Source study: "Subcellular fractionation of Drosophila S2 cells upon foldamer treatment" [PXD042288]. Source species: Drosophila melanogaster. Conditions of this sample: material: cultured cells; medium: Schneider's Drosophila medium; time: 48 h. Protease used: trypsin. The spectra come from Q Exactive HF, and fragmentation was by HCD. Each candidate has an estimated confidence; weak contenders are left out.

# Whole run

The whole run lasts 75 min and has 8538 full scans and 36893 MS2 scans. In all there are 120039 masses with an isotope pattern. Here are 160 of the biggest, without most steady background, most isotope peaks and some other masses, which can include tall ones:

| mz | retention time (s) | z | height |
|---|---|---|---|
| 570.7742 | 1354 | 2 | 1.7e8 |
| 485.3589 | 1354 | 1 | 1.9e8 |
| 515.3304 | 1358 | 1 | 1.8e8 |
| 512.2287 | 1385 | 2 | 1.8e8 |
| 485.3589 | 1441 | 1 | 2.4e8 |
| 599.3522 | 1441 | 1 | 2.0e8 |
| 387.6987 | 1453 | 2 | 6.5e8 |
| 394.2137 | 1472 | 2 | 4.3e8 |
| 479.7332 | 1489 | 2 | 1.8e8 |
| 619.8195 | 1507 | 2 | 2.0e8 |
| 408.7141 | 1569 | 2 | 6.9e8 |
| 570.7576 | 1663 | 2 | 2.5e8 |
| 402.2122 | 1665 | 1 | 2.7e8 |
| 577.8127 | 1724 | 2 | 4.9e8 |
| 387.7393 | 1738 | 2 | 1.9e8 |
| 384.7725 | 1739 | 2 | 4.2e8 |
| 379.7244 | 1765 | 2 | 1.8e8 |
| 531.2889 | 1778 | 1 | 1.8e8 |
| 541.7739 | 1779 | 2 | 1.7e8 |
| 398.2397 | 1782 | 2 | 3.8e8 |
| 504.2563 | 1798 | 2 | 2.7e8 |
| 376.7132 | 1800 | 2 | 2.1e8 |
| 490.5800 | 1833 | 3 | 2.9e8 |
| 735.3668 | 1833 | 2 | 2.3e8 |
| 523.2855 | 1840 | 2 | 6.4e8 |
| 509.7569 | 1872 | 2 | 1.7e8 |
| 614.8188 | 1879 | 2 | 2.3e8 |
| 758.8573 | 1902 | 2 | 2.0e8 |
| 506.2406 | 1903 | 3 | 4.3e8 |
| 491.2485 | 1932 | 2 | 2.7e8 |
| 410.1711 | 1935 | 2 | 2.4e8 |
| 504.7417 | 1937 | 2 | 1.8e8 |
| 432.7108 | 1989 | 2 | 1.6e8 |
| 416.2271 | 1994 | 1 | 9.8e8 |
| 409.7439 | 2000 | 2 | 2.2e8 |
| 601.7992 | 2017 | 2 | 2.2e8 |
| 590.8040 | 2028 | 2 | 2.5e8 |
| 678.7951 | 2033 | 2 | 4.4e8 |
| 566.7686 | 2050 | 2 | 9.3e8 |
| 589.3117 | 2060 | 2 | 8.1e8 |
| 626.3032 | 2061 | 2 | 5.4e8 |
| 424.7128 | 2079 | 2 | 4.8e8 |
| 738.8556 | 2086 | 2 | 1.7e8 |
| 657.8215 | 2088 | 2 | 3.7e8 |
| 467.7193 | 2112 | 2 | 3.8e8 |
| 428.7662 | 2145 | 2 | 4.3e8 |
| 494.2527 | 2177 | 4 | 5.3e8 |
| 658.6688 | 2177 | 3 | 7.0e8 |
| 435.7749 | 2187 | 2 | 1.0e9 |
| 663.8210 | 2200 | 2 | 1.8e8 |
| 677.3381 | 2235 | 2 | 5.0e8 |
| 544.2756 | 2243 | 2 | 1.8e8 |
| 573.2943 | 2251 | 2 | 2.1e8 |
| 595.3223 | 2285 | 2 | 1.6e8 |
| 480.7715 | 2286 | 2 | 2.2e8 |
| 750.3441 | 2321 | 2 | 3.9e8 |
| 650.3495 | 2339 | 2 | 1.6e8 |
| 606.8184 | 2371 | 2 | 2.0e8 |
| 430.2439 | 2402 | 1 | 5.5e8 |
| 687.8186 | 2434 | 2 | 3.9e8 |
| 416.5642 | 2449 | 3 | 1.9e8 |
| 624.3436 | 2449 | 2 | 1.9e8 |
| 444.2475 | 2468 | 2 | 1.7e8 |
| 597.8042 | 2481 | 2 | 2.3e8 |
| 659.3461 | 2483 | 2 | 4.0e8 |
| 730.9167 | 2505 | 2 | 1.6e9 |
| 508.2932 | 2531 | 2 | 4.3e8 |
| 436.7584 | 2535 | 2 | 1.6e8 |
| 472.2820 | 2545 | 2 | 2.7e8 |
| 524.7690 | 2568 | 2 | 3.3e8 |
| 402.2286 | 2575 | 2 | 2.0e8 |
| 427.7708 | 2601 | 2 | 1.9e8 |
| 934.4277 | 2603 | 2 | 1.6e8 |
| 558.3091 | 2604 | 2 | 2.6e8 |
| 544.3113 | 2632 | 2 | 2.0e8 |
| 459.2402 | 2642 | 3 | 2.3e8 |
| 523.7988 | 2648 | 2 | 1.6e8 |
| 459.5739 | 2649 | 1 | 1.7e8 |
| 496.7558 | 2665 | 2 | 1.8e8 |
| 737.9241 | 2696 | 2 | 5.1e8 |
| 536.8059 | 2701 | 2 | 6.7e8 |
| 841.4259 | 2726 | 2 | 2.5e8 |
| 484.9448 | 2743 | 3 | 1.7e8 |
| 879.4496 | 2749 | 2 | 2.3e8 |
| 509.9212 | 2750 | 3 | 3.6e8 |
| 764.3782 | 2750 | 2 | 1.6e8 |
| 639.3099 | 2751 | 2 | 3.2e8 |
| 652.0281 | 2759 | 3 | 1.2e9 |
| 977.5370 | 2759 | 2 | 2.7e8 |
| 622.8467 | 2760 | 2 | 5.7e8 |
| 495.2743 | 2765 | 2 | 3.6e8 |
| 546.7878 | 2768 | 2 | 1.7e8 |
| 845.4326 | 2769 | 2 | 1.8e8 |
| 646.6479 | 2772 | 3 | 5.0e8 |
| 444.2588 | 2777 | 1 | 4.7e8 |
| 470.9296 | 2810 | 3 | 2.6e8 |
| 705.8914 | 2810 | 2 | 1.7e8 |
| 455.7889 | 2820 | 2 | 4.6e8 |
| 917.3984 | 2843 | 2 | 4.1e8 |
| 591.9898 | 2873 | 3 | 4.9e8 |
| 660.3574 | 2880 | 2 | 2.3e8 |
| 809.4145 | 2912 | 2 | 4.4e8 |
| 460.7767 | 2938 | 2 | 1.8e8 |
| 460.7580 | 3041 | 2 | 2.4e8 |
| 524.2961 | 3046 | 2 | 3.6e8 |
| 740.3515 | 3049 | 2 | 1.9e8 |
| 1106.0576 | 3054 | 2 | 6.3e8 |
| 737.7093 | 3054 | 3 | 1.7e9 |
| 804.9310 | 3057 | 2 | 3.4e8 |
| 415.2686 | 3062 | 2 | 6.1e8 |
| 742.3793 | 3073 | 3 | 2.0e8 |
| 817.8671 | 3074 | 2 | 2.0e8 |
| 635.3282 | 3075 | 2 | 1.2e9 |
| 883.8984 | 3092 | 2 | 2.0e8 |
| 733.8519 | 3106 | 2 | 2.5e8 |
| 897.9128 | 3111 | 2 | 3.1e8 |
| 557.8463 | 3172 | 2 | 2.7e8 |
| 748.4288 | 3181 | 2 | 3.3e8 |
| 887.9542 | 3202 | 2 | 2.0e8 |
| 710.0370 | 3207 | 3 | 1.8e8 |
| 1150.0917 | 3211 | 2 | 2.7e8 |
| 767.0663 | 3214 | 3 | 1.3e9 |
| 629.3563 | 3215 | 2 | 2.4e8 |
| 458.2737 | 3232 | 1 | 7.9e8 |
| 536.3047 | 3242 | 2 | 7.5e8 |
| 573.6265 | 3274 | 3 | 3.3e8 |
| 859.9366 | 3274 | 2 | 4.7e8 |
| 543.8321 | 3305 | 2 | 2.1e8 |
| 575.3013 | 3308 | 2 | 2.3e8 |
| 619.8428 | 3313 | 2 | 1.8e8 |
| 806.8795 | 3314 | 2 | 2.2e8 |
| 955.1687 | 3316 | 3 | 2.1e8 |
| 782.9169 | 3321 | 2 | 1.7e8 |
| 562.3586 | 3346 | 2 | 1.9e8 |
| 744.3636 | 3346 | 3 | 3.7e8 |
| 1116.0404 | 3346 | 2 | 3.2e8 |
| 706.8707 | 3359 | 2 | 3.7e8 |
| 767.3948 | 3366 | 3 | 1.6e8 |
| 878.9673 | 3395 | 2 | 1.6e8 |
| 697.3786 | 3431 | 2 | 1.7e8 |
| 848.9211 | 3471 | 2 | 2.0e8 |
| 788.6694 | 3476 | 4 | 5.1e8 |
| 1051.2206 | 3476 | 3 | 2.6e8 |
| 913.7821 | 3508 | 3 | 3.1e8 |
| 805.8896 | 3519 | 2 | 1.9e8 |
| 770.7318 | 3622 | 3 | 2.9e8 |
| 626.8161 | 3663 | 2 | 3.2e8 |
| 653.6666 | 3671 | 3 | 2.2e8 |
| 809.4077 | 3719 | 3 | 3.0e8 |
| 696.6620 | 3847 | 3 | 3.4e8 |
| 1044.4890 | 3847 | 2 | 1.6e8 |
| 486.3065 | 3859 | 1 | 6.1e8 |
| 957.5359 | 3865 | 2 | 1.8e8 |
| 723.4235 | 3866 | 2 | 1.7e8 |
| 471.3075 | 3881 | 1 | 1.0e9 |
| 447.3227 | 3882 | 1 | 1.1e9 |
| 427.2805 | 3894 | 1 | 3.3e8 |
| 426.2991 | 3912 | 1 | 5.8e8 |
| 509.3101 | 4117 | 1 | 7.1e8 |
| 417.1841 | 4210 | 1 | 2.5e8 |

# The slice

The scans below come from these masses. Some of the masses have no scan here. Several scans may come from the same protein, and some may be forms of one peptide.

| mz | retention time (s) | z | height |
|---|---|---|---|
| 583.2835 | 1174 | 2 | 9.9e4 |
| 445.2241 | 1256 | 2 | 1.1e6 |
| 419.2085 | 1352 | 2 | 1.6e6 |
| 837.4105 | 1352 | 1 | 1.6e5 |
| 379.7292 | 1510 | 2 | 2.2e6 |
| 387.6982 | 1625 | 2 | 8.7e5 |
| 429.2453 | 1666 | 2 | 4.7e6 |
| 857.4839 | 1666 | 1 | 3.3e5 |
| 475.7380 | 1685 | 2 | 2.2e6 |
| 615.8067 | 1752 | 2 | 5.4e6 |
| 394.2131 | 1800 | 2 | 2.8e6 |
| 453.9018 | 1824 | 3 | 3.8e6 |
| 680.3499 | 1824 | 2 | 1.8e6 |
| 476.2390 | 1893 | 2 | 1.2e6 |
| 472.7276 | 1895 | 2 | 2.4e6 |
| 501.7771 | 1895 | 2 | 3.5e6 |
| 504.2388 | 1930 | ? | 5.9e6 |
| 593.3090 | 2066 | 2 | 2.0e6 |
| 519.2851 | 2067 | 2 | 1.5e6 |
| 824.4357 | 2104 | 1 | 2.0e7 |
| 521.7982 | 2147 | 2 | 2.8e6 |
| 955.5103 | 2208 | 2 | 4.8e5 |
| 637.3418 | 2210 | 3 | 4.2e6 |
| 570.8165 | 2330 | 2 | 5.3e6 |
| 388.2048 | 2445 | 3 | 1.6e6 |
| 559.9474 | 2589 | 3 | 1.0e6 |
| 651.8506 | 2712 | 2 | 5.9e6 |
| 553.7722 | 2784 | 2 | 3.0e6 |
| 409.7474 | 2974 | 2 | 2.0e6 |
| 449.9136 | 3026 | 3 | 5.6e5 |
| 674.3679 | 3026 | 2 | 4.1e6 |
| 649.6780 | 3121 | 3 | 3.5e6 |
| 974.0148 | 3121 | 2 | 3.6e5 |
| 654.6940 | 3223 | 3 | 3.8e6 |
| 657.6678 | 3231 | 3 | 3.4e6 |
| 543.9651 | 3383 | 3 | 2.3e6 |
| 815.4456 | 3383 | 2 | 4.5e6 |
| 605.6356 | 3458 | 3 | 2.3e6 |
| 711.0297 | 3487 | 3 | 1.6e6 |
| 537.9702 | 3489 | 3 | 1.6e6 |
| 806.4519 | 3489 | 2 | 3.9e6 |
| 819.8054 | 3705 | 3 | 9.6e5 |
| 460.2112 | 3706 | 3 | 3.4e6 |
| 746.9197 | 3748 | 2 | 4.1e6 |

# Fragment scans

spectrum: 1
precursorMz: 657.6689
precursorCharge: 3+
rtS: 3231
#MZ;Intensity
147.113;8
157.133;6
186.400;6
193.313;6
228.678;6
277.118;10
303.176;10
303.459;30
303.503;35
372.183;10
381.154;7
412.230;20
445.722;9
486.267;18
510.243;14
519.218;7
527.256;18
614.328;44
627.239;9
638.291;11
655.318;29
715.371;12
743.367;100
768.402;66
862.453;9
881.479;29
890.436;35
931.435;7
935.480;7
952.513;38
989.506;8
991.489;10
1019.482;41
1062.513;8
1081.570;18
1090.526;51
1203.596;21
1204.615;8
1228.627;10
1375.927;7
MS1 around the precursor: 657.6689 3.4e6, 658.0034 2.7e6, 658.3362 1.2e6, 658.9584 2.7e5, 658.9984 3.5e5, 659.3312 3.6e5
First choice: RSELQEFEALLQDHQK
Chance of being right: 99%
Source protein: COP9 signalosome complex subunit 4 (CSN4, Q9V345)
Identified fragments:
743.367: b6
768.402: y6
1090.526: b9
614.328: b5
1019.482: b8
952.513: y8
890.436: b7
655.318: y5
881.479: y7
1203.596: b10
412.230: y3
527.256: y4
486.267: b4
1081.570: y9
510.243: b8^2+
715.371: a6
638.291: y5-NH3
372.183: b6^2+
1228.627: y10
277.118: internal EF
991.489: a8
445.722: b7^2+
147.113: y1
935.480: y8-NH3
381.154: internal QDH

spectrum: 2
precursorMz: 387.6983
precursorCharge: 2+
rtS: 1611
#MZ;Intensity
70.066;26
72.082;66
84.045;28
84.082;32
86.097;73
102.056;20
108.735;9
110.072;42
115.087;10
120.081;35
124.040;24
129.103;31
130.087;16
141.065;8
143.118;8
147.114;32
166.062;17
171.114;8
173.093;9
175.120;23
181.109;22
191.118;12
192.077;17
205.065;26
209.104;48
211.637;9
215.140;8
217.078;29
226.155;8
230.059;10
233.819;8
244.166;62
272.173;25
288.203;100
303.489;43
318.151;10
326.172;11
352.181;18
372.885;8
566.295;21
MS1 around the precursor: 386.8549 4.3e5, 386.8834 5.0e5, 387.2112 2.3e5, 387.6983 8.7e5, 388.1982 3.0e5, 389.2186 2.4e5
First choice: unidentified

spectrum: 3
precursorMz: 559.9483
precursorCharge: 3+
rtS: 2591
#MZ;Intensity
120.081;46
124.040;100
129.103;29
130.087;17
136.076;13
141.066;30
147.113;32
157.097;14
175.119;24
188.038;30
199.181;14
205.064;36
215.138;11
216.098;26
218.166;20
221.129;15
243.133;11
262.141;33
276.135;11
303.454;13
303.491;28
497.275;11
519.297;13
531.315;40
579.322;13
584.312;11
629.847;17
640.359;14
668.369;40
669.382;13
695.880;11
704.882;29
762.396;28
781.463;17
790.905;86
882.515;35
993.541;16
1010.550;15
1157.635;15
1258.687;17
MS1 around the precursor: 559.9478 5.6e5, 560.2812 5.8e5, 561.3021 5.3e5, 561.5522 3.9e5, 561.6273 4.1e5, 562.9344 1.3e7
First choice: GM[+15.9949]SQTFQTLHGLVDK
Chance of being right: 99%
Source protein: Canopy b (CNPYb, Q9VVW7)
Identified fragments:
120.081: imm(F)
531.315: y5
668.369: y6
205.064: b2
882.515: y8
262.141: y2
147.113: y1
141.066: b2-CH4SO
129.103: y1-H2O
216.098: internal SQ
130.087: y1-NH3
629.847: y11^2+
781.463: y7
1258.687: y11
993.541: y9-NH3
1157.635: y10
1010.550: y9
579.322: y10^2+
276.135: internal FQ
215.138: internal TL
497.275: y9-NH3^2+

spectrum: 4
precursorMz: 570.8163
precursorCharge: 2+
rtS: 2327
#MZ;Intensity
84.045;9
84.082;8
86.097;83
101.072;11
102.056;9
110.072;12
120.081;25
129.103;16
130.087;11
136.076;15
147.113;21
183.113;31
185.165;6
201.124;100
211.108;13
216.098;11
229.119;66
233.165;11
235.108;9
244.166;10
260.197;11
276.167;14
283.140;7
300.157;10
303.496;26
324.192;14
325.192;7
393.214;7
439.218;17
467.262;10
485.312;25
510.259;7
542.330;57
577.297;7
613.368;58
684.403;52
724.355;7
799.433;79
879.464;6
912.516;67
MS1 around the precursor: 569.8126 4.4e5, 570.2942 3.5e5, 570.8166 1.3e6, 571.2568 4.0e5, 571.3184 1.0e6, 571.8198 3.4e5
First choice: EVLDAAGPQLK
Chance of being right: 99%
Source protein: Glyoxylate reductase/hydroxypyruvate reductase (CG1236, Q8MR05)
Identified fragments:
201.124: a2
86.097: imm(L/I)
799.433: y8
912.516: y9
229.119: b2
613.368: y6
542.330: y5
684.403: y7
485.312: y4
147.113: y1
439.218: b4-H2O
129.103: y1-H2O
324.192: b3-H2O
211.108: b2-H2O
260.197: y2
101.072: imm(Q)
130.087: y1-NH3
300.157: internal LDA
84.045: imm(E-H2O)
102.056: a1
84.082: imm(K-NH3)
510.259: b5-H2O
283.140: internal GPQ

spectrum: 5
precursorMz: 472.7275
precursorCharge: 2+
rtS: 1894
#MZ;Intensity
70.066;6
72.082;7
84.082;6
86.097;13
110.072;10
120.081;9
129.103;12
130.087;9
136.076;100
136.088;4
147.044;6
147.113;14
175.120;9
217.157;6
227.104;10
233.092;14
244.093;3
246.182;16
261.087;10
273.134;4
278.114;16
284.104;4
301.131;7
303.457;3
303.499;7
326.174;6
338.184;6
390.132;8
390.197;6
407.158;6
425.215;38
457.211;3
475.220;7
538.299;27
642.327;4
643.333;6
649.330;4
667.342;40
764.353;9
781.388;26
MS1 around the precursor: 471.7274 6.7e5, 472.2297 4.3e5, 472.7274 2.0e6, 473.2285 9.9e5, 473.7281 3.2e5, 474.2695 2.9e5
First choice: YNELSYR
Chance of being right: 99%
Source protein: COP9 signalosome complex subunit 4 (CSN4, Q9V345)
Identified fragments:
136.076: imm(Y)
667.342: y5
425.215: y3
538.299: y4
781.388: y6
278.114: b2
86.097: imm(L/I)
261.087: b2-NH3
175.120: y1
764.353: y6-NH3
390.132: b3-NH3
338.184: y2
407.158: b3
649.330: y5-H2O
244.093: internal NE

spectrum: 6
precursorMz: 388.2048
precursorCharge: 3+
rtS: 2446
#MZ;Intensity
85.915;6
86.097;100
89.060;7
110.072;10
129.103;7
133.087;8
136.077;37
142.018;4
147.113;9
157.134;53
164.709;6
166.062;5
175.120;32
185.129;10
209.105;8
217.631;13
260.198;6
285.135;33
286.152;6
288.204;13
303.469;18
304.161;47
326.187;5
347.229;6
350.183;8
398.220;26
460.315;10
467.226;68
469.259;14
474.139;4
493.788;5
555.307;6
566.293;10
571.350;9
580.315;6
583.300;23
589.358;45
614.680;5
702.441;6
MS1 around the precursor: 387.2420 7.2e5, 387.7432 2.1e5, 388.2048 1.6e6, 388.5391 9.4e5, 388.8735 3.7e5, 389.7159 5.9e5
First choice: FHLANIYER
Chance of being right: 99%
Source protein: COP9 signalosome complex subunit 4 (CSN4, Q9V345)
Identified fragments:
86.097: imm(L/I)
467.226: y3
157.134: internal LA-CO
304.161: y2
136.077: imm(Y)
285.135: b2
175.120: y1
398.220: b3
583.300: b5
469.259: b4
110.072: imm(H)
185.129: internal LA
286.152: y2-H2O
580.315: y4
555.307: a5

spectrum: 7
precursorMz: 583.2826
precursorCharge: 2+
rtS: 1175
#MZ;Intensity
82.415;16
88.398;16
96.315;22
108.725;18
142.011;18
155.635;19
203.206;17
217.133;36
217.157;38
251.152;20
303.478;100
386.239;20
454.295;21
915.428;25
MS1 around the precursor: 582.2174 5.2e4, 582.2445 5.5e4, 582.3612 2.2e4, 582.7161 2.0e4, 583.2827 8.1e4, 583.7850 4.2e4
First choice: HLHEASATDGK
Chance of being right: 60%
Source protein: RE59932p (Dmel\CG12121, Q9W366), if the peptide is right
Identified fragments:
915.428: y9
251.152: b2

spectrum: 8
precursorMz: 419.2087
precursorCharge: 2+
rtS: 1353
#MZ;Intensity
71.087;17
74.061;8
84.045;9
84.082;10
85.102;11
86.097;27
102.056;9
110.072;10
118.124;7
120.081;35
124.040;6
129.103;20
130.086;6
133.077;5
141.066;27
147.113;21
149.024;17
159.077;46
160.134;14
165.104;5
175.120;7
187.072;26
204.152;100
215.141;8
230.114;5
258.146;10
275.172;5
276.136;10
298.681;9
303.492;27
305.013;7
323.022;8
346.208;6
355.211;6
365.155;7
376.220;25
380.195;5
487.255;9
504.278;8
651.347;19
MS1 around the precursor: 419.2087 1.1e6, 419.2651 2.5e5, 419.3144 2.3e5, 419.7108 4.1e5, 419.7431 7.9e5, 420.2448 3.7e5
First choice: GEFQTQK
Chance of being right: 99%
Source protein: Karyopherin alpha 3 (Kap-alpha3, O76522)
Identified fragments:
159.077: a2
120.081: imm(F)
187.072: b2
376.220: y3
147.113: y1
129.103: y1-H2O
651.347: y5
258.146: y2-NH3
84.082: imm(K-NH3)
102.056: imm(E)
487.255: y4-NH3
84.045: imm(E-H2O)
74.061: imm(T)
504.278: y4
130.086: y1-NH3
275.172: y2

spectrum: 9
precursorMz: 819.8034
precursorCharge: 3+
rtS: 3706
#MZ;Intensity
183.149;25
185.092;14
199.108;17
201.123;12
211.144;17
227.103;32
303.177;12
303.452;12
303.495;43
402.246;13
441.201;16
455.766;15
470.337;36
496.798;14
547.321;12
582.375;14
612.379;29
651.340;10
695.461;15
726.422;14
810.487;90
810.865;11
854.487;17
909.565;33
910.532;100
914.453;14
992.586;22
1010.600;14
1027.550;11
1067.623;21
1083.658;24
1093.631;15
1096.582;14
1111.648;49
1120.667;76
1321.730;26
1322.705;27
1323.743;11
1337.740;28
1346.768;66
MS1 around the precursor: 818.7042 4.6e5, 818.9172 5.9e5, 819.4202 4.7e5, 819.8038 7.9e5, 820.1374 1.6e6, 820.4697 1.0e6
First choice: RILAAGLDVTTPEPLPIDDPLLK
Chance of being right: 90%
Source protein: Glyoxylate reductase/hydroxypyruvate reductase (CG1236, Q8MR05)
Identified fragments:
910.532: y8
810.487: b8
1120.667: y10
1346.768: y12
1111.648: b11
470.337: y4
909.565: b9
227.103: internal PE
1337.740: b13
183.149: internal PL-CO
1083.658: a11
992.586: b10-H2O
199.108: internal TP
211.144: internal PL
441.201: internal PIDD
455.766: y8^2+
1093.631: b11-H2O
695.461: b7
1010.600: b10
582.375: b6
496.798: b10-H2O^2+
547.321: b11-H2O^2+
201.123: internal VT
651.340: internal PLPIDD

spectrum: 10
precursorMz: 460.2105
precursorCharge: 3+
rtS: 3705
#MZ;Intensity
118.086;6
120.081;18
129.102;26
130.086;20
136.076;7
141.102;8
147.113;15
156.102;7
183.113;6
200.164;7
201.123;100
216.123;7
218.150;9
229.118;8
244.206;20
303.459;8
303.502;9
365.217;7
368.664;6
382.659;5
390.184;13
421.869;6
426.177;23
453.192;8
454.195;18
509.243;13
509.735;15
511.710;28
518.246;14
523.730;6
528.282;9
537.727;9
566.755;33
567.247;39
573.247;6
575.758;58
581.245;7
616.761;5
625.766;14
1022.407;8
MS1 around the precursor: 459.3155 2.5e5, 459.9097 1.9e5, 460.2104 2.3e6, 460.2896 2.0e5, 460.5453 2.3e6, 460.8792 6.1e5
First choice: unidentified

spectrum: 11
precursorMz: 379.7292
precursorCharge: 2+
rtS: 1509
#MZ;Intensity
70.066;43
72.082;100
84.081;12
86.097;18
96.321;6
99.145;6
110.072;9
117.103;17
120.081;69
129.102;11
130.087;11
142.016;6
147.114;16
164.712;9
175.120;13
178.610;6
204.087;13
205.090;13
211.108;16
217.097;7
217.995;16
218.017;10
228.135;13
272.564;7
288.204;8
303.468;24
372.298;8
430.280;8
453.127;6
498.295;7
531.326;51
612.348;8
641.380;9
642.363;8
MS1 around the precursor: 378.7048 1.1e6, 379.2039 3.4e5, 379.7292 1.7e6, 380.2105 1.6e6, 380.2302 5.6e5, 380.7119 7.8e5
First choice: VQTAALR
Chance of being right: 75%
Source protein: Karyopherin alpha 3 (Kap-alpha3, O76522), if the peptide is right
Identified fragments:
72.082: imm(V)
531.326: y5
86.097: imm(L/I)
211.108: b2-NH3
175.120: y1
228.135: b2
641.380: y6-H2O
288.204: y2
642.363: y6-NH3
430.280: y4

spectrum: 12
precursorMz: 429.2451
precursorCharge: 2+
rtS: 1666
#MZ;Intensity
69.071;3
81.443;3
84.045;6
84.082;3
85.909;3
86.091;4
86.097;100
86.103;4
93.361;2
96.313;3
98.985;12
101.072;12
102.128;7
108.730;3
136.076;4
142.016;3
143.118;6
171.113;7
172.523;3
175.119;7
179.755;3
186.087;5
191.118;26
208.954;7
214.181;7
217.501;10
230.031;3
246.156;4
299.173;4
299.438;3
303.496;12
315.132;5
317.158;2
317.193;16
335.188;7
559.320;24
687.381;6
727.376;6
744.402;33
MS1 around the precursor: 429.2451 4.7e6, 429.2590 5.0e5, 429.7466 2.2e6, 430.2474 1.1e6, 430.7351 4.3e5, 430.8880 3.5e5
First choice: IGQEIAAR
Chance of being right: 99%
Source protein: Glyoxylate reductase/hydroxypyruvate reductase (CG1236, Q8MR05)
Identified fragments:
86.097: imm(L/I)
744.402: y7
559.320: y5
317.193: y3
101.072: imm(Q)
335.188: y6-H2O^2+
175.119: y1
171.113: b2
84.045: imm(E-H2O)
727.376: y7-NH3
143.118: a2
687.381: y6
315.132: internal GQE
186.087: internal GQ
246.156: y2
299.173: b3

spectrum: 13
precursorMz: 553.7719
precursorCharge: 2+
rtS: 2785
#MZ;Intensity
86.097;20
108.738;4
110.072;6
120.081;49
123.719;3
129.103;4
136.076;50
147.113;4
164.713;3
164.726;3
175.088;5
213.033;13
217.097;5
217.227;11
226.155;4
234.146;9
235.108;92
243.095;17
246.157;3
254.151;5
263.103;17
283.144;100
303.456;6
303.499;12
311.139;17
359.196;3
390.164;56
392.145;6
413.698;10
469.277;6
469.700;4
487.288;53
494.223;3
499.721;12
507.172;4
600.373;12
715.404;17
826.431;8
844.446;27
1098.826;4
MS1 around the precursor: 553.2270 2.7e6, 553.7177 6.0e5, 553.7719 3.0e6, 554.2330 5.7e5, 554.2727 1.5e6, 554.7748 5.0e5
First choice: DFEDLPGVSK
Chance of being right: 99%
Source protein: RH18867p (CG13886, Q8IGH5)
Identified fragments:
235.108: a2
487.288: y5
120.081: imm(F)
844.446: y8
86.097: imm(L/I)
715.404: y7
263.103: b2
600.373: y6
234.146: y2
826.431: y8-H2O
469.277: y5-H2O
392.145: b3
254.151: internal PGV
147.113: y1
129.103: y1-H2O
507.172: b4

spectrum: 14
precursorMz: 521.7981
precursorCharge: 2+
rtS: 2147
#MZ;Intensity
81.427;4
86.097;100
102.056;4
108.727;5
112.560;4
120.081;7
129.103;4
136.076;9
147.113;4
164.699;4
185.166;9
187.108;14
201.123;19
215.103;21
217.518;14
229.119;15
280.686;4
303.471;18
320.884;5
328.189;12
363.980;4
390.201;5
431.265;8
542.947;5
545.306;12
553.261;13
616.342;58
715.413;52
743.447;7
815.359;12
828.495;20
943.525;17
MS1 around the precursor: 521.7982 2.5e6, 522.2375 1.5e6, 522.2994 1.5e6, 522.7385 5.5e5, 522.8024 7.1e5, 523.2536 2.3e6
First choice: VDIVANNGLK
Chance of being right: 99%
Source protein: RH18867p (CG13886, Q8IGH5)
Identified fragments:
86.097: imm(L/I)
616.342: y6
715.413: y7
215.103: b2
828.495: y8
201.123: internal DI-CO
943.525: y9
229.119: internal DI
187.108: a2
545.306: y5
328.189: b3
431.265: y4
147.113: y1
129.103: y1-H2O

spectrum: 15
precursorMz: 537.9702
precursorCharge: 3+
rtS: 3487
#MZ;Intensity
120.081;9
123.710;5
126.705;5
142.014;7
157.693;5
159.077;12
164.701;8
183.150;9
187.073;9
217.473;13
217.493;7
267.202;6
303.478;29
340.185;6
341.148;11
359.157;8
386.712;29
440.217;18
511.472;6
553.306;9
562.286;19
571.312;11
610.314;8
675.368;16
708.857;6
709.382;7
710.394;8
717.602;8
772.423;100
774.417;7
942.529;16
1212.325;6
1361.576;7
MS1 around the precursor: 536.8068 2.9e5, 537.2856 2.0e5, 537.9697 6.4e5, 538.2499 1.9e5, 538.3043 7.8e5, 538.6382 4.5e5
First choice: DAATVLVGIPLETGQK
Chance of being right: 90%
Source protein: COP9 signalosome complex subunit 4 (CSN4, Q9V345)
Identified fragments:
772.423: y7
386.712: y7^2+
562.286: y5
440.217: b5-H2O
675.368: y6
942.529: y9
159.077: a2
571.312: b6
341.148: b4-H2O
553.306: b6-H2O
187.073: b2
359.157: b4
709.382: b8-H2O
340.185: internal PLE

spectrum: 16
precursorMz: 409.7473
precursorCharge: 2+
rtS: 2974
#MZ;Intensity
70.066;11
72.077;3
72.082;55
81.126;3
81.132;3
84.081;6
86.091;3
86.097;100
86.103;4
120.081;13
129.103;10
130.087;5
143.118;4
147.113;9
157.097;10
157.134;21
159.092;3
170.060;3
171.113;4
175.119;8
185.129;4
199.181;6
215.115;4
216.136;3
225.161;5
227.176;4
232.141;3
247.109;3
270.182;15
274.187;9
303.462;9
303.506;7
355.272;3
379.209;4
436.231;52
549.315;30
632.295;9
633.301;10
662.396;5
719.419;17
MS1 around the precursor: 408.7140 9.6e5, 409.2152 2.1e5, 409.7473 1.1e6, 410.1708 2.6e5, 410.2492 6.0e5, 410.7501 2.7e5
First choice: VGLLGFGR
Chance of being right: 99%
Source protein: Glyoxylate reductase/hydroxypyruvate reductase (CG1236, Q8MR05)
Identified fragments:
86.097: imm(L/I)
72.082: imm(V)
436.231: y4
549.315: y5
719.419: y7
270.182: b3
120.081: imm(F)
129.103: a2
157.097: b2
175.119: y1
199.181: internal LL-CO
662.396: y6
215.115: y2-NH3
379.209: y3
227.176: internal LL
143.118: internal GL-CO
171.113: internal GL
232.141: y2

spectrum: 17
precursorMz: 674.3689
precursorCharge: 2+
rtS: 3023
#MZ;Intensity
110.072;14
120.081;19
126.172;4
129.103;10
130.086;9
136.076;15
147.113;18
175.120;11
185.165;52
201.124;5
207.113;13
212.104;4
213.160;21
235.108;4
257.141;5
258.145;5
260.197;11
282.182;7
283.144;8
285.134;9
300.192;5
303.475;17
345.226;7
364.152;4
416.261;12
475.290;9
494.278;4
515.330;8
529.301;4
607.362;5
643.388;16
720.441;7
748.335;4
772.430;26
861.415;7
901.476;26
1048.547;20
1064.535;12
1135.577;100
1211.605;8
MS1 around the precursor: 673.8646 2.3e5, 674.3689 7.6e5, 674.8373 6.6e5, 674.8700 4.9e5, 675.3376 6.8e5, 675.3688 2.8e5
First choice: VISFEEQVAGIR
Chance of being right: 99%
Source protein: COP9 signalosome complex subunit 4 (CSN4, Q9V345)
Identified fragments:
1135.577: y10
185.165: a2
772.430: y7
901.476: y8
213.160: b2
1048.547: y9
120.081: imm(F)
643.388: y6
207.113: internal SF-CO
416.261: y4
175.120: y1
515.330: y5
345.226: y3
282.182: b3-H2O
300.192: b3
201.124: internal IS
235.108: internal SF
364.152: internal SFE

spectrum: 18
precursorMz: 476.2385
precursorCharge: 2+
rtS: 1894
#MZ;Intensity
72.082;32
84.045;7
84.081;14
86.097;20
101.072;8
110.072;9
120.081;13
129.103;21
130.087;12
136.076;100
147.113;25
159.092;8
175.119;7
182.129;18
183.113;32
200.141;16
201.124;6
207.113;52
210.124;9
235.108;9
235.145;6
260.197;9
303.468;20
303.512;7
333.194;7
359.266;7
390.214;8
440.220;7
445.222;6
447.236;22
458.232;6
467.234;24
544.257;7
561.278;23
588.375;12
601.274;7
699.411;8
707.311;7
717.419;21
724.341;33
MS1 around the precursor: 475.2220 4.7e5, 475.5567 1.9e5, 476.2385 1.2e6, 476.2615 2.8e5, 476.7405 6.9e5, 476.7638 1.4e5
First choice: QVYNGGWK
Chance of being right: 99%
Source protein: Glyoxylate reductase/hydroxypyruvate reductase (CG1236, Q8MR05)
Identified fragments:
136.076: imm(Y)
724.341: y6
72.082: imm(V)
147.113: y1
467.234: precursor-H2O^2+
561.278: y5
447.236: y4
129.103: y1-H2O
200.141: a2
84.081: imm(K-NH3)
130.087: y1-NH3
210.124: b2-H2O
101.072: a1
159.092: imm(W)
390.214: y3
544.257: b5-H2O
601.274: b6-H2O
84.045: imm(Q-NH3)
333.194: y2
707.311: y6-NH3

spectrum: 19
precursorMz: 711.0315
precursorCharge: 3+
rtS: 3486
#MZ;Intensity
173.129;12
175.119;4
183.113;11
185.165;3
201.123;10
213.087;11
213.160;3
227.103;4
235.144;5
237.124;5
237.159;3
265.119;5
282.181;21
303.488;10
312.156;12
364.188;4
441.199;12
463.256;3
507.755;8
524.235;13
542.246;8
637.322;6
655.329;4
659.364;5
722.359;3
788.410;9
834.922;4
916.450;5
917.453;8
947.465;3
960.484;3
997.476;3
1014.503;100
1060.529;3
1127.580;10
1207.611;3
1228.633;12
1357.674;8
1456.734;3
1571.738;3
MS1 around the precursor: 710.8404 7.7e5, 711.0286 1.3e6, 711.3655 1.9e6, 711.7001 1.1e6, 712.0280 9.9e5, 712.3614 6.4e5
First choice: VTVYPDVETIPEEFSHIR
Chance of being right: 99%
Source protein: RH18867p (CG13886, Q8IGH5)
Identified fragments:
1014.503: y8
282.181: b3-H2O
173.129: a2
441.199: internal PDVE
1228.633: y10
312.156: internal PDV
213.087: internal PD
183.113: b2-H2O
201.123: b2
1127.580: y9
788.410: y6
917.453: y7
542.246: internal PDVET
507.755: y8^2+
1357.674: y11
659.364: y5
916.450: y15^2+
364.188: internal TVY
655.329: internal PDVETI
834.922: y14^2+
227.103: internal PE
175.119: y1
463.256: b4
1456.734: y12
997.476: y8-NH3

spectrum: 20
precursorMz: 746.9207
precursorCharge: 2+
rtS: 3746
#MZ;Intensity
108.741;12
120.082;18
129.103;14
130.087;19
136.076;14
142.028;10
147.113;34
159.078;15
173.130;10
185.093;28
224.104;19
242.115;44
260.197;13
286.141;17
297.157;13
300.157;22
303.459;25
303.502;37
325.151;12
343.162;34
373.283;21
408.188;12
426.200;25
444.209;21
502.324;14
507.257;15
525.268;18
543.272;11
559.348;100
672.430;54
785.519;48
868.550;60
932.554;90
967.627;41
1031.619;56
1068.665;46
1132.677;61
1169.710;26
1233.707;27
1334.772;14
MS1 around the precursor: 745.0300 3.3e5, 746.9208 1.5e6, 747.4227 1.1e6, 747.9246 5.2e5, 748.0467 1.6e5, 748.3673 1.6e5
First choice: unassigned

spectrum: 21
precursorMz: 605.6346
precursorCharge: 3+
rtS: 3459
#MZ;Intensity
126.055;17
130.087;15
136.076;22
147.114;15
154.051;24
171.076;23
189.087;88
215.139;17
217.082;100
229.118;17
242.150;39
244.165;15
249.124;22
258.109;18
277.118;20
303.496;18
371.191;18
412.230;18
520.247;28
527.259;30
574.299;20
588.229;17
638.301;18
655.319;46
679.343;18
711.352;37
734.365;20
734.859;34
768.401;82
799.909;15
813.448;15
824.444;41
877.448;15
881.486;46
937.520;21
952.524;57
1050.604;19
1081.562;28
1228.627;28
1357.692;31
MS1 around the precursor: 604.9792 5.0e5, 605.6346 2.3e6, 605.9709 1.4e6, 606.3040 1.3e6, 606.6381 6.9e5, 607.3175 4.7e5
Compared with scan 1, this peptide measures about 156.10 Da lighter. Recurring here: scan 1's y3, y4, y5, y6, y7, y8, y9 and y10.
First choice: SELQEFEALLQDHQK
Chance of being right: 99%
Source protein: COP9 signalosome complex subunit 4 (CSN4, Q9V345)
Identified fragments:
217.082: b2
189.087: a2
768.401: y6
952.524: y8
881.486: y7
655.319: y5
242.150: internal LQ
734.859: y12-NH3^2+
1357.692: y11
527.259: y4
1081.562: y9
1228.627: y10
249.124: internal EF-CO
277.118: internal EF
734.365: y12-H2O^2+
371.191: internal ELQ
412.230: y3
638.301: y5-NH3
679.343: y11^2+
258.109: internal QE
130.087: y1-NH3
799.909: y13^2+
147.114: y1

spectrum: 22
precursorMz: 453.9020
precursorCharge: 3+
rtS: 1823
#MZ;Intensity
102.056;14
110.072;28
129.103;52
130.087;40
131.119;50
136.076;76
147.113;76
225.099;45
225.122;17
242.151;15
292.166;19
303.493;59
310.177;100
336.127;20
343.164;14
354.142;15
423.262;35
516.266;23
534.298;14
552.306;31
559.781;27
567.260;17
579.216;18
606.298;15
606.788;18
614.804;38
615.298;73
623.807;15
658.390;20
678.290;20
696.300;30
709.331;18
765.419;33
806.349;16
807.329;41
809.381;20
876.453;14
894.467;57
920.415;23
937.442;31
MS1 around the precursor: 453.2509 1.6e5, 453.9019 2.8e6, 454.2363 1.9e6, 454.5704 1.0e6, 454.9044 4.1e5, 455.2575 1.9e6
First choice: LQSHENVEIYK
Chance of being right: 99%
Source protein: Karyopherin alpha 3 (Kap-alpha3, O76522)
Identified fragments:
310.177: y2
136.076: imm(Y)
147.113: y1
615.298: y10-NH3^2+
894.467: y7
129.103: y1-H2O
225.099: internal SH
130.087: y1-NH3
614.804: y10-H2O^2+
423.262: y3
765.419: y6
552.306: y4
937.442: b8
110.072: imm(H)
559.781: y9^2+
516.266: y8^2+
920.415: b8-NH3
292.166: y2-H2O
709.331: b6
225.122: b2-NH3
623.807: y10^2+
242.151: b2
354.142: internal SHE
102.056: imm(E)
876.453: y7-H2O
343.164: internal ENV
534.298: y4-H2O

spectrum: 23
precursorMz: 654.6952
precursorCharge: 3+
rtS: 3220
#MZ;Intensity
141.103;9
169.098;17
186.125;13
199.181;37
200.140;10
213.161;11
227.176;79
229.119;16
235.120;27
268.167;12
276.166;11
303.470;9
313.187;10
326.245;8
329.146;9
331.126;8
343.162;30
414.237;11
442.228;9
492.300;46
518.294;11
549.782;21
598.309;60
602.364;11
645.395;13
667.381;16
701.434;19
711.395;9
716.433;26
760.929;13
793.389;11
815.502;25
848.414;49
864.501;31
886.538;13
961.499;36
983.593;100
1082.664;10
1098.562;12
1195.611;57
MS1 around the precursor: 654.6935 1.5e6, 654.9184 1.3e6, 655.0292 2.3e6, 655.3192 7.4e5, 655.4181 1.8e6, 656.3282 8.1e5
First choice: LDNVVILPHIGSADIETR
Chance of being right: 99%
Source protein: Glyoxylate reductase/hydroxypyruvate reductase (CG1236, Q8MR05)
Identified fragments:
598.309: y11^2+
1195.611: y11
848.414: y8
961.499: y9
343.162: b3
549.782: y10^2+
229.119: b2
760.929: y14^2+
1098.562: y10
414.237: a4
518.294: y4
276.166: y2
313.187: internal NVV
442.228: b4
711.395: y13^2+
329.146: internal DNV
331.126: internal GSAD
Apparently also in the isolation window: ILVPAVASGAIIGK/2 at m/z 654.92, with b2 227.176, b3 326.245, y7 645.395, y8 716.433, y9 815.502, y10 886.538, y11 983.593, y12 1082.664

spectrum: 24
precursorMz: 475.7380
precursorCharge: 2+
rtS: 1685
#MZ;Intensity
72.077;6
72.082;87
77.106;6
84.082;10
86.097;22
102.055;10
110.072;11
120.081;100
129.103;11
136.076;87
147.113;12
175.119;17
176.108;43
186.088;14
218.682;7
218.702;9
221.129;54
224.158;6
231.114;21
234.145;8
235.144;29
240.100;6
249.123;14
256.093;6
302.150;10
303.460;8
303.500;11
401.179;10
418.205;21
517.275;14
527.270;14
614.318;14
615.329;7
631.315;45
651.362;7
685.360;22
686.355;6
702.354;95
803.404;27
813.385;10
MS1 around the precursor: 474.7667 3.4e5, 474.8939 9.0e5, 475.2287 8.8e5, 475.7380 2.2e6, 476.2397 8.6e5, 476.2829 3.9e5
First choice: FTANVNER
Chance of being right: 99%
Source protein: RH18867p (CG13886, Q8IGH5)
Identified fragments:
120.081: imm(F)
702.354: y6
72.082: imm(V)
221.129: a2
631.315: y5
803.404: y7
418.205: y3
231.114: b2-H2O
175.119: y1
517.275: y4
186.088: internal AN
249.123: b2
401.179: y3-NH3
302.150: b3-H2O
102.055: imm(E)

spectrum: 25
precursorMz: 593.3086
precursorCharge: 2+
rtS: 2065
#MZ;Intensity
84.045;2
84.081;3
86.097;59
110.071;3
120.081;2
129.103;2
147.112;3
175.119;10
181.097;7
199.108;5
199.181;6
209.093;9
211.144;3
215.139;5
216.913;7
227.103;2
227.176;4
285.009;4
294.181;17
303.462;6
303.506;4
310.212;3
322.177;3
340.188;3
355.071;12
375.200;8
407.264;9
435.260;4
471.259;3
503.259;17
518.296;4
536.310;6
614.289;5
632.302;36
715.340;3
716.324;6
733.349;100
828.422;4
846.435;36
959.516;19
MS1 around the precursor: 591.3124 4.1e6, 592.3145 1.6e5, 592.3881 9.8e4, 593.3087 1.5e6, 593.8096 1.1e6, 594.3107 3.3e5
First choice: EPLLTEQAER
Chance of being right: 99%
Source protein: RH18867p (CG13886, Q8IGH5)
Identified fragments:
733.349: y6
86.097: imm(L/I)
632.302: y5
846.435: y7
959.516: y8
503.259: y4
175.119: y1
209.093: b2-H2O
375.200: y3
199.181: internal LL-CO
536.310: b5-H2O
716.324: y6-NH3
215.139: internal LT
614.289: y5-H2O
199.108: a2
227.176: internal LL
435.260: b4-H2O
828.422: y7-H2O
322.177: b3-H2O
211.144: internal PL
340.188: b3
715.340: y6-H2O
471.259: y8-H2O^2+
227.103: b2
84.045: imm(E-H2O)

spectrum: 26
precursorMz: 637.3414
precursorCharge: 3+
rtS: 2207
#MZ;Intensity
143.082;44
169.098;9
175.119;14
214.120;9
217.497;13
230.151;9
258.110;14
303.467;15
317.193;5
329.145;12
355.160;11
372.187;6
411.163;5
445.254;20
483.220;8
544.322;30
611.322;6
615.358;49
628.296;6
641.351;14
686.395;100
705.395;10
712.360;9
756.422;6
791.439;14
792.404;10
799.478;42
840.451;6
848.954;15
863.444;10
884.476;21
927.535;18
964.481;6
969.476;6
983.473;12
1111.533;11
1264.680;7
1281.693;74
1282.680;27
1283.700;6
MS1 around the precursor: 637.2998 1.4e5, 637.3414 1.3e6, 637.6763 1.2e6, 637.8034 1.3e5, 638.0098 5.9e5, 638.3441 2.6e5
First choice: AAADATKPEQQLAAVQAAR
Chance of being right: 99%
Source protein: Karyopherin alpha 3 (Kap-alpha3, O76522)
Identified fragments:
686.395: y7
1281.693: y12
615.358: y6
143.082: b2
799.478: y8
544.322: y5
884.476: y17^2+
445.254: y4
927.535: y9
848.954: y16^2+
791.439: y15^2+
175.119: y1
258.110: internal EQ
641.351: y12^2+
983.473: b10
329.145: b4
1111.533: b11
355.160: internal PEQ
705.395: y13^2+
230.151: internal TK
214.120: b3
483.220: b6-H2O
317.193: y3

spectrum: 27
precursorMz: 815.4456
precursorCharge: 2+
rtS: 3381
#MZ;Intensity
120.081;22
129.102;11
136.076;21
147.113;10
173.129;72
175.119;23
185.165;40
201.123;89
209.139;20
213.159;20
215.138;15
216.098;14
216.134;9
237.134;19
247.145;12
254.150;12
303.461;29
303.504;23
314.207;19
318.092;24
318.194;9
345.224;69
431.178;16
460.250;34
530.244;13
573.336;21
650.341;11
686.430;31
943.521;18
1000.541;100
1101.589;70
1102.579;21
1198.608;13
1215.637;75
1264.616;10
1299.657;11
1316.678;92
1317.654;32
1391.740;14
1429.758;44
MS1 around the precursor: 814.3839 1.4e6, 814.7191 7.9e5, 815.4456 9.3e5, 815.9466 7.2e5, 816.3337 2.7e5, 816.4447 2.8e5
First choice: TVLTNTGQELIDGLR
Chance of being right: 99%
Source protein: COP9 signalosome complex subunit 4 (CSN4, Q9V345)
Identified fragments:
1000.541: y9
1316.678: y12
201.123: b2
1215.637: y11
173.129: a2
1101.589: y10
345.224: y3
1429.758: y13
185.165: internal VL-CO
460.250: y4
175.119: y1
573.336: y5
213.159: internal VL
314.207: b3
943.521: y8
215.138: internal LT
216.098: internal TN
1198.608: y11-NH3
1299.657: y12-NH3

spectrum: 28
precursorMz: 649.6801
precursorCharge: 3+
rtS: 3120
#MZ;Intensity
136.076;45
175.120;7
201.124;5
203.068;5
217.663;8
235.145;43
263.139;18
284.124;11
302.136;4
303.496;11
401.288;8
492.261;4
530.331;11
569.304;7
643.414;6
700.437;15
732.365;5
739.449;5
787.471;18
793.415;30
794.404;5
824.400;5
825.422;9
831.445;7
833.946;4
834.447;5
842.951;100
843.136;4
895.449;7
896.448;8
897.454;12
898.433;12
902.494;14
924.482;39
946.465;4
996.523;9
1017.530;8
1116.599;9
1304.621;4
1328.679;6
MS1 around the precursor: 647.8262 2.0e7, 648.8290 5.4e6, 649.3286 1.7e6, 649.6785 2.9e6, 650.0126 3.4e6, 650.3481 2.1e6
First choice: VYVTRPDVDDSGLELLR
Chance of being right: 99%
Source protein: Glyoxylate reductase/hydroxypyruvate reductase (CG1236, Q8MR05)
Identified fragments:
842.951: y15^2+
136.076: imm(Y)
235.145: a2
924.482: y16^2+
793.415: y14^2+
263.139: b2
787.471: y7
700.437: y6
902.494: y8
530.331: y4
1116.599: y10
401.288: y3
1017.530: y9
175.120: y1
831.445: b7
643.414: y5
1328.679: y12
201.124: internal VT
834.447: y15-NH3^2+
203.068: internal DS
1304.621: b12
833.946: y15-H2O^2+

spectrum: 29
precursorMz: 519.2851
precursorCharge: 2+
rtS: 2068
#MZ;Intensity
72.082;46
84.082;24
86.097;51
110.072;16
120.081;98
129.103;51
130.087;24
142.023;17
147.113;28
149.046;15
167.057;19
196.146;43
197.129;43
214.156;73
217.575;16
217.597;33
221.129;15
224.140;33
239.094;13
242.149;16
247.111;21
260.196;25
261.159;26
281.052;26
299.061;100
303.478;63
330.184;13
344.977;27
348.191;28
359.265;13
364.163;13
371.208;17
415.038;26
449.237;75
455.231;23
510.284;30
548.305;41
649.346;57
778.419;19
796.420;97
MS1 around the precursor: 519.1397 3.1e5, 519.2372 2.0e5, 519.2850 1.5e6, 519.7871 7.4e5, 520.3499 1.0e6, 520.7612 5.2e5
First choice: QIFTVTSNK
Chance of being right: 99%
Source protein: RH18867p (CG13886, Q8IGH5)
Identified fragments:
120.081: imm(F)
796.420: y7
449.237: y4
214.156: a2
649.346: y6
86.097: imm(L/I)
129.103: y1-H2O
72.082: imm(V)
548.305: y5
224.140: b2-H2O
510.284: precursor-H2O^2+
147.113: y1
348.191: y3
261.159: y2
130.087: y1-NH3
84.082: imm(K-NH3)
778.419: y7-H2O
371.208: b3-H2O
242.149: b2

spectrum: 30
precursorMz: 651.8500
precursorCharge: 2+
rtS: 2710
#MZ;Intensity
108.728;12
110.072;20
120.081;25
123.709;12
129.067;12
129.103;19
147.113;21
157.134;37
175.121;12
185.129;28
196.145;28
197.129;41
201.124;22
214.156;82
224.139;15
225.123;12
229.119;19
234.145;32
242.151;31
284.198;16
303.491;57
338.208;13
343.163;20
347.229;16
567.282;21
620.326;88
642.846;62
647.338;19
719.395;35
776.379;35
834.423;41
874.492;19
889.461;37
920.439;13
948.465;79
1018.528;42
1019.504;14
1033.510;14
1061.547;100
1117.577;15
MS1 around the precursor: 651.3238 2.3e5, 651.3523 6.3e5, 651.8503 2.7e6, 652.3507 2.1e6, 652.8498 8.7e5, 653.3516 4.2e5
First choice: QILNDVGSELSK
Chance of being right: 99%
Source protein: COP9 signalosome complex subunit 4 (CSN4, Q9V345)
Identified fragments:
1061.547: y10
620.326: y6
214.156: a2
948.465: y9
642.846: precursor-H2O^2+
834.423: y8
719.395: y7
234.145: y2
242.151: b2
201.124: internal LS
567.282: b5-NH3
147.113: y1
343.163: internal LND
129.103: y1-H2O
347.229: y3
224.139: b2-H2O
338.208: b3-NH3
225.123: b2-NH3

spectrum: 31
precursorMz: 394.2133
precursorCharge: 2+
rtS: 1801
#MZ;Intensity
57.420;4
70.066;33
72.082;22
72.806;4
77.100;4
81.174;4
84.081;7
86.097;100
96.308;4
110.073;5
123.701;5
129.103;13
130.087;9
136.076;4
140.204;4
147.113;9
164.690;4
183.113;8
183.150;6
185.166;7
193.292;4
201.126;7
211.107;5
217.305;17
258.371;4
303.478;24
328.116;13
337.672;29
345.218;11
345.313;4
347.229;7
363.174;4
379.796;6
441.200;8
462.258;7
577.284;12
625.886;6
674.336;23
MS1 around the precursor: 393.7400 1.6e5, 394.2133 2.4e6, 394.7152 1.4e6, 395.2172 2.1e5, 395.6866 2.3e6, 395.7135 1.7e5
First choice: LPDDLSK
Chance of being right: 99%
Source protein: COP9 signalosome complex subunit 4 (CSN4, Q9V345)
Identified fragments:
86.097: imm(L/I)
70.066: imm(P)
337.672: y6^2+
674.336: y6
328.116: internal PDD
129.103: y1-H2O
577.284: y5
147.113: y1
130.087: y1-NH3
441.200: b4
84.081: imm(K-NH3)
347.229: y3
462.258: y4
183.150: a2

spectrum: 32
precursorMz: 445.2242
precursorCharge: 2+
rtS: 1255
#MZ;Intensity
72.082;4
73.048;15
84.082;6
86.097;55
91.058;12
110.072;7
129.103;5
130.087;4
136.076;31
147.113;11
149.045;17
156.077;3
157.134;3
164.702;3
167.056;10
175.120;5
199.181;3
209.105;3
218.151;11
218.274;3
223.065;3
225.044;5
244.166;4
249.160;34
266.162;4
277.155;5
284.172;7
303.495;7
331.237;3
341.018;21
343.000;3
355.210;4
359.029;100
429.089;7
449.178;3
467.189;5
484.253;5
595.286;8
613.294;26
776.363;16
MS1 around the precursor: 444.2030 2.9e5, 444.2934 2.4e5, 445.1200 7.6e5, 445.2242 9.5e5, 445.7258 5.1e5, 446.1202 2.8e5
First choice: LYEEAHK
Chance of being right: 99%
Source protein: RH18867p (CG13886, Q8IGH5)
Identified fragments:
86.097: imm(L/I)
249.160: a2
136.076: imm(Y)
613.294: y5
776.363: y6
147.113: y1
595.286: y5-H2O
110.072: imm(H)
284.172: y2
84.082: imm(K-NH3)
484.253: y4
467.189: internal EEAH
277.155: b2
129.103: y1-H2O
130.087: y1-NH3
266.162: y2-H2O
355.210: y3
209.105: internal AH

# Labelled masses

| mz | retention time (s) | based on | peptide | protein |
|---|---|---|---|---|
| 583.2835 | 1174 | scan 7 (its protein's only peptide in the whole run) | HLHEASATDGK (uncertain) | RE59932p (Q9W366), if the peptide is right (rests on one peptide) |
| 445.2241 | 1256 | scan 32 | LYEEAHK | RH18867p (Q8IGH5) |
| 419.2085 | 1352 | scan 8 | GEFQTQK | Kap-alpha3 |
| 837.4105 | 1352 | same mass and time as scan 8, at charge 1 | GEFQTQK | Kap-alpha3 |
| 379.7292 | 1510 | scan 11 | VQTAALR (uncertain) | Kap-alpha3, if the peptide is right |
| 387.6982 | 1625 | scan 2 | not assigned | - |
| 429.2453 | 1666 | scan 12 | IGQEIAAR | Glyoxylate reductase/hydroxypyruvate reductase (Q8MR05) |
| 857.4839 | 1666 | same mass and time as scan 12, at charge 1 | IGQEIAAR | Glyoxylate reductase/hydroxypyruvate reductase (Q8MR05) |
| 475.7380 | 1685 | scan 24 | FTANVNER | RH18867p (Q8IGH5) |
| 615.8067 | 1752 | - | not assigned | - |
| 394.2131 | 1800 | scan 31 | LPDDLSK | CSN4 |
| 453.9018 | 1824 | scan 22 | LQSHENVEIYK | Kap-alpha3 |
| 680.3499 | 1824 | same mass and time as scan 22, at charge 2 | LQSHENVEIYK | Kap-alpha3 |
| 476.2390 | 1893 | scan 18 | QVYNGGWK | Glyoxylate reductase/hydroxypyruvate reductase (Q8MR05) |
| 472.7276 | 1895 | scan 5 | YNELSYR | CSN4 |
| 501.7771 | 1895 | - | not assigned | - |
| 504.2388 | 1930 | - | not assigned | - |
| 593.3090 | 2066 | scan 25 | EPLLTEQAER | RH18867p (Q8IGH5) |
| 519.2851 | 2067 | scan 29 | QIFTVTSNK | RH18867p (Q8IGH5) |
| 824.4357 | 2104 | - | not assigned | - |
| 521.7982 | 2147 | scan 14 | VDIVANNGLK | RH18867p (Q8IGH5) |
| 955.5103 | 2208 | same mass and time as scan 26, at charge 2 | AAADATKPEQQLAAVQAAR | Kap-alpha3 |
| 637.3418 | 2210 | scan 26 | AAADATKPEQQLAAVQAAR | Kap-alpha3 |
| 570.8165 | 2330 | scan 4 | EVLDAAGPQLK | Glyoxylate reductase/hydroxypyruvate reductase (Q8MR05) |
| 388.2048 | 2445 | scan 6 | FHLANIYER | CSN4 |
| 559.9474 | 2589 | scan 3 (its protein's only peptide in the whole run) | GM[+15.9949]SQTFQTLHGLVDK | CNPYb (rests on one peptide) |
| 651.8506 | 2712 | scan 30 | QILNDVGSELSK | CSN4 |
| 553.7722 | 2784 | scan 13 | DFEDLPGVSK | RH18867p (Q8IGH5) |
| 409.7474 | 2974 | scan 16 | VGLLGFGR | Glyoxylate reductase/hydroxypyruvate reductase (Q8MR05) |
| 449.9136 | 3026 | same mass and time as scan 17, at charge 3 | VISFEEQVAGIR | CSN4 |
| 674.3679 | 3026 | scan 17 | VISFEEQVAGIR | CSN4 |
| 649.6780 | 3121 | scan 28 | VYVTRPDVDDSGLELLR | Glyoxylate reductase/hydroxypyruvate reductase (Q8MR05) |
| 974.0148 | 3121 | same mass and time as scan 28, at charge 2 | VYVTRPDVDDSGLELLR | Glyoxylate reductase/hydroxypyruvate reductase (Q8MR05) |
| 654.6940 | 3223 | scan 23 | LDNVVILPHIGSADIETR | Glyoxylate reductase/hydroxypyruvate reductase (Q8MR05) |
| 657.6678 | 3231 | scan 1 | RSELQEFEALLQDHQK | CSN4 |
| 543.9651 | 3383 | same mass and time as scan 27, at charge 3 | TVLTNTGQELIDGLR | CSN4 |
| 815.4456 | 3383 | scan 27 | TVLTNTGQELIDGLR | CSN4 |
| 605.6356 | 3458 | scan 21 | SELQEFEALLQDHQK | CSN4 |
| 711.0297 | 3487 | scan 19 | VTVYPDVETIPEEFSHIR | RH18867p (Q8IGH5) |
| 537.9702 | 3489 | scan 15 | DAATVLVGIPLETGQK | CSN4 |
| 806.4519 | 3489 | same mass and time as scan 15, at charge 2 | DAATVLVGIPLETGQK | CSN4 |
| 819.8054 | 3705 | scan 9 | RILAAGLDVTTPEPLPIDDPLLK | Glyoxylate reductase/hydroxypyruvate reductase (Q8MR05) |
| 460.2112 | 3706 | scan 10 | not assigned | - |
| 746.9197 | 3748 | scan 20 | not assigned | - |

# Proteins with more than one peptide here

- Scans 1, 5, 6, 15, 17, 21, 27, 30 and 31: 9 peptides of COP9 signalosome complex subunit 4 (CSN4, Q9V345). These scans cover residues 39-53, 71-89, 103-123, 129-144, 215-221 and 282-297 of its 407 residues.
- Scans 4, 9, 12, 16, 18, 23 and 28: 7 peptides of Glyoxylate reductase/hydroxypyruvate reductase (CG1236, Q8MR05). These scans cover residues 44-60, 100-110, 166-173, 190-205 and 296-336 of its 362 residues.
- Scans 8, 22 and 26: 3 peptides of Karyopherin alpha 3 (Kap-alpha3, O76522). These scans cover residues 73-91, 375-381 and 460-470 of its 514 residues. Scan 11 may belong here too.
- Scans 13, 14, 19, 24, 25, 29 and 32: 7 peptides of RH18867p (CG13886, Q8IGH5). These scans cover residues 10-16, 30-39, 104-113, 231-240, 292-317 and 329-337 of its 371 residues.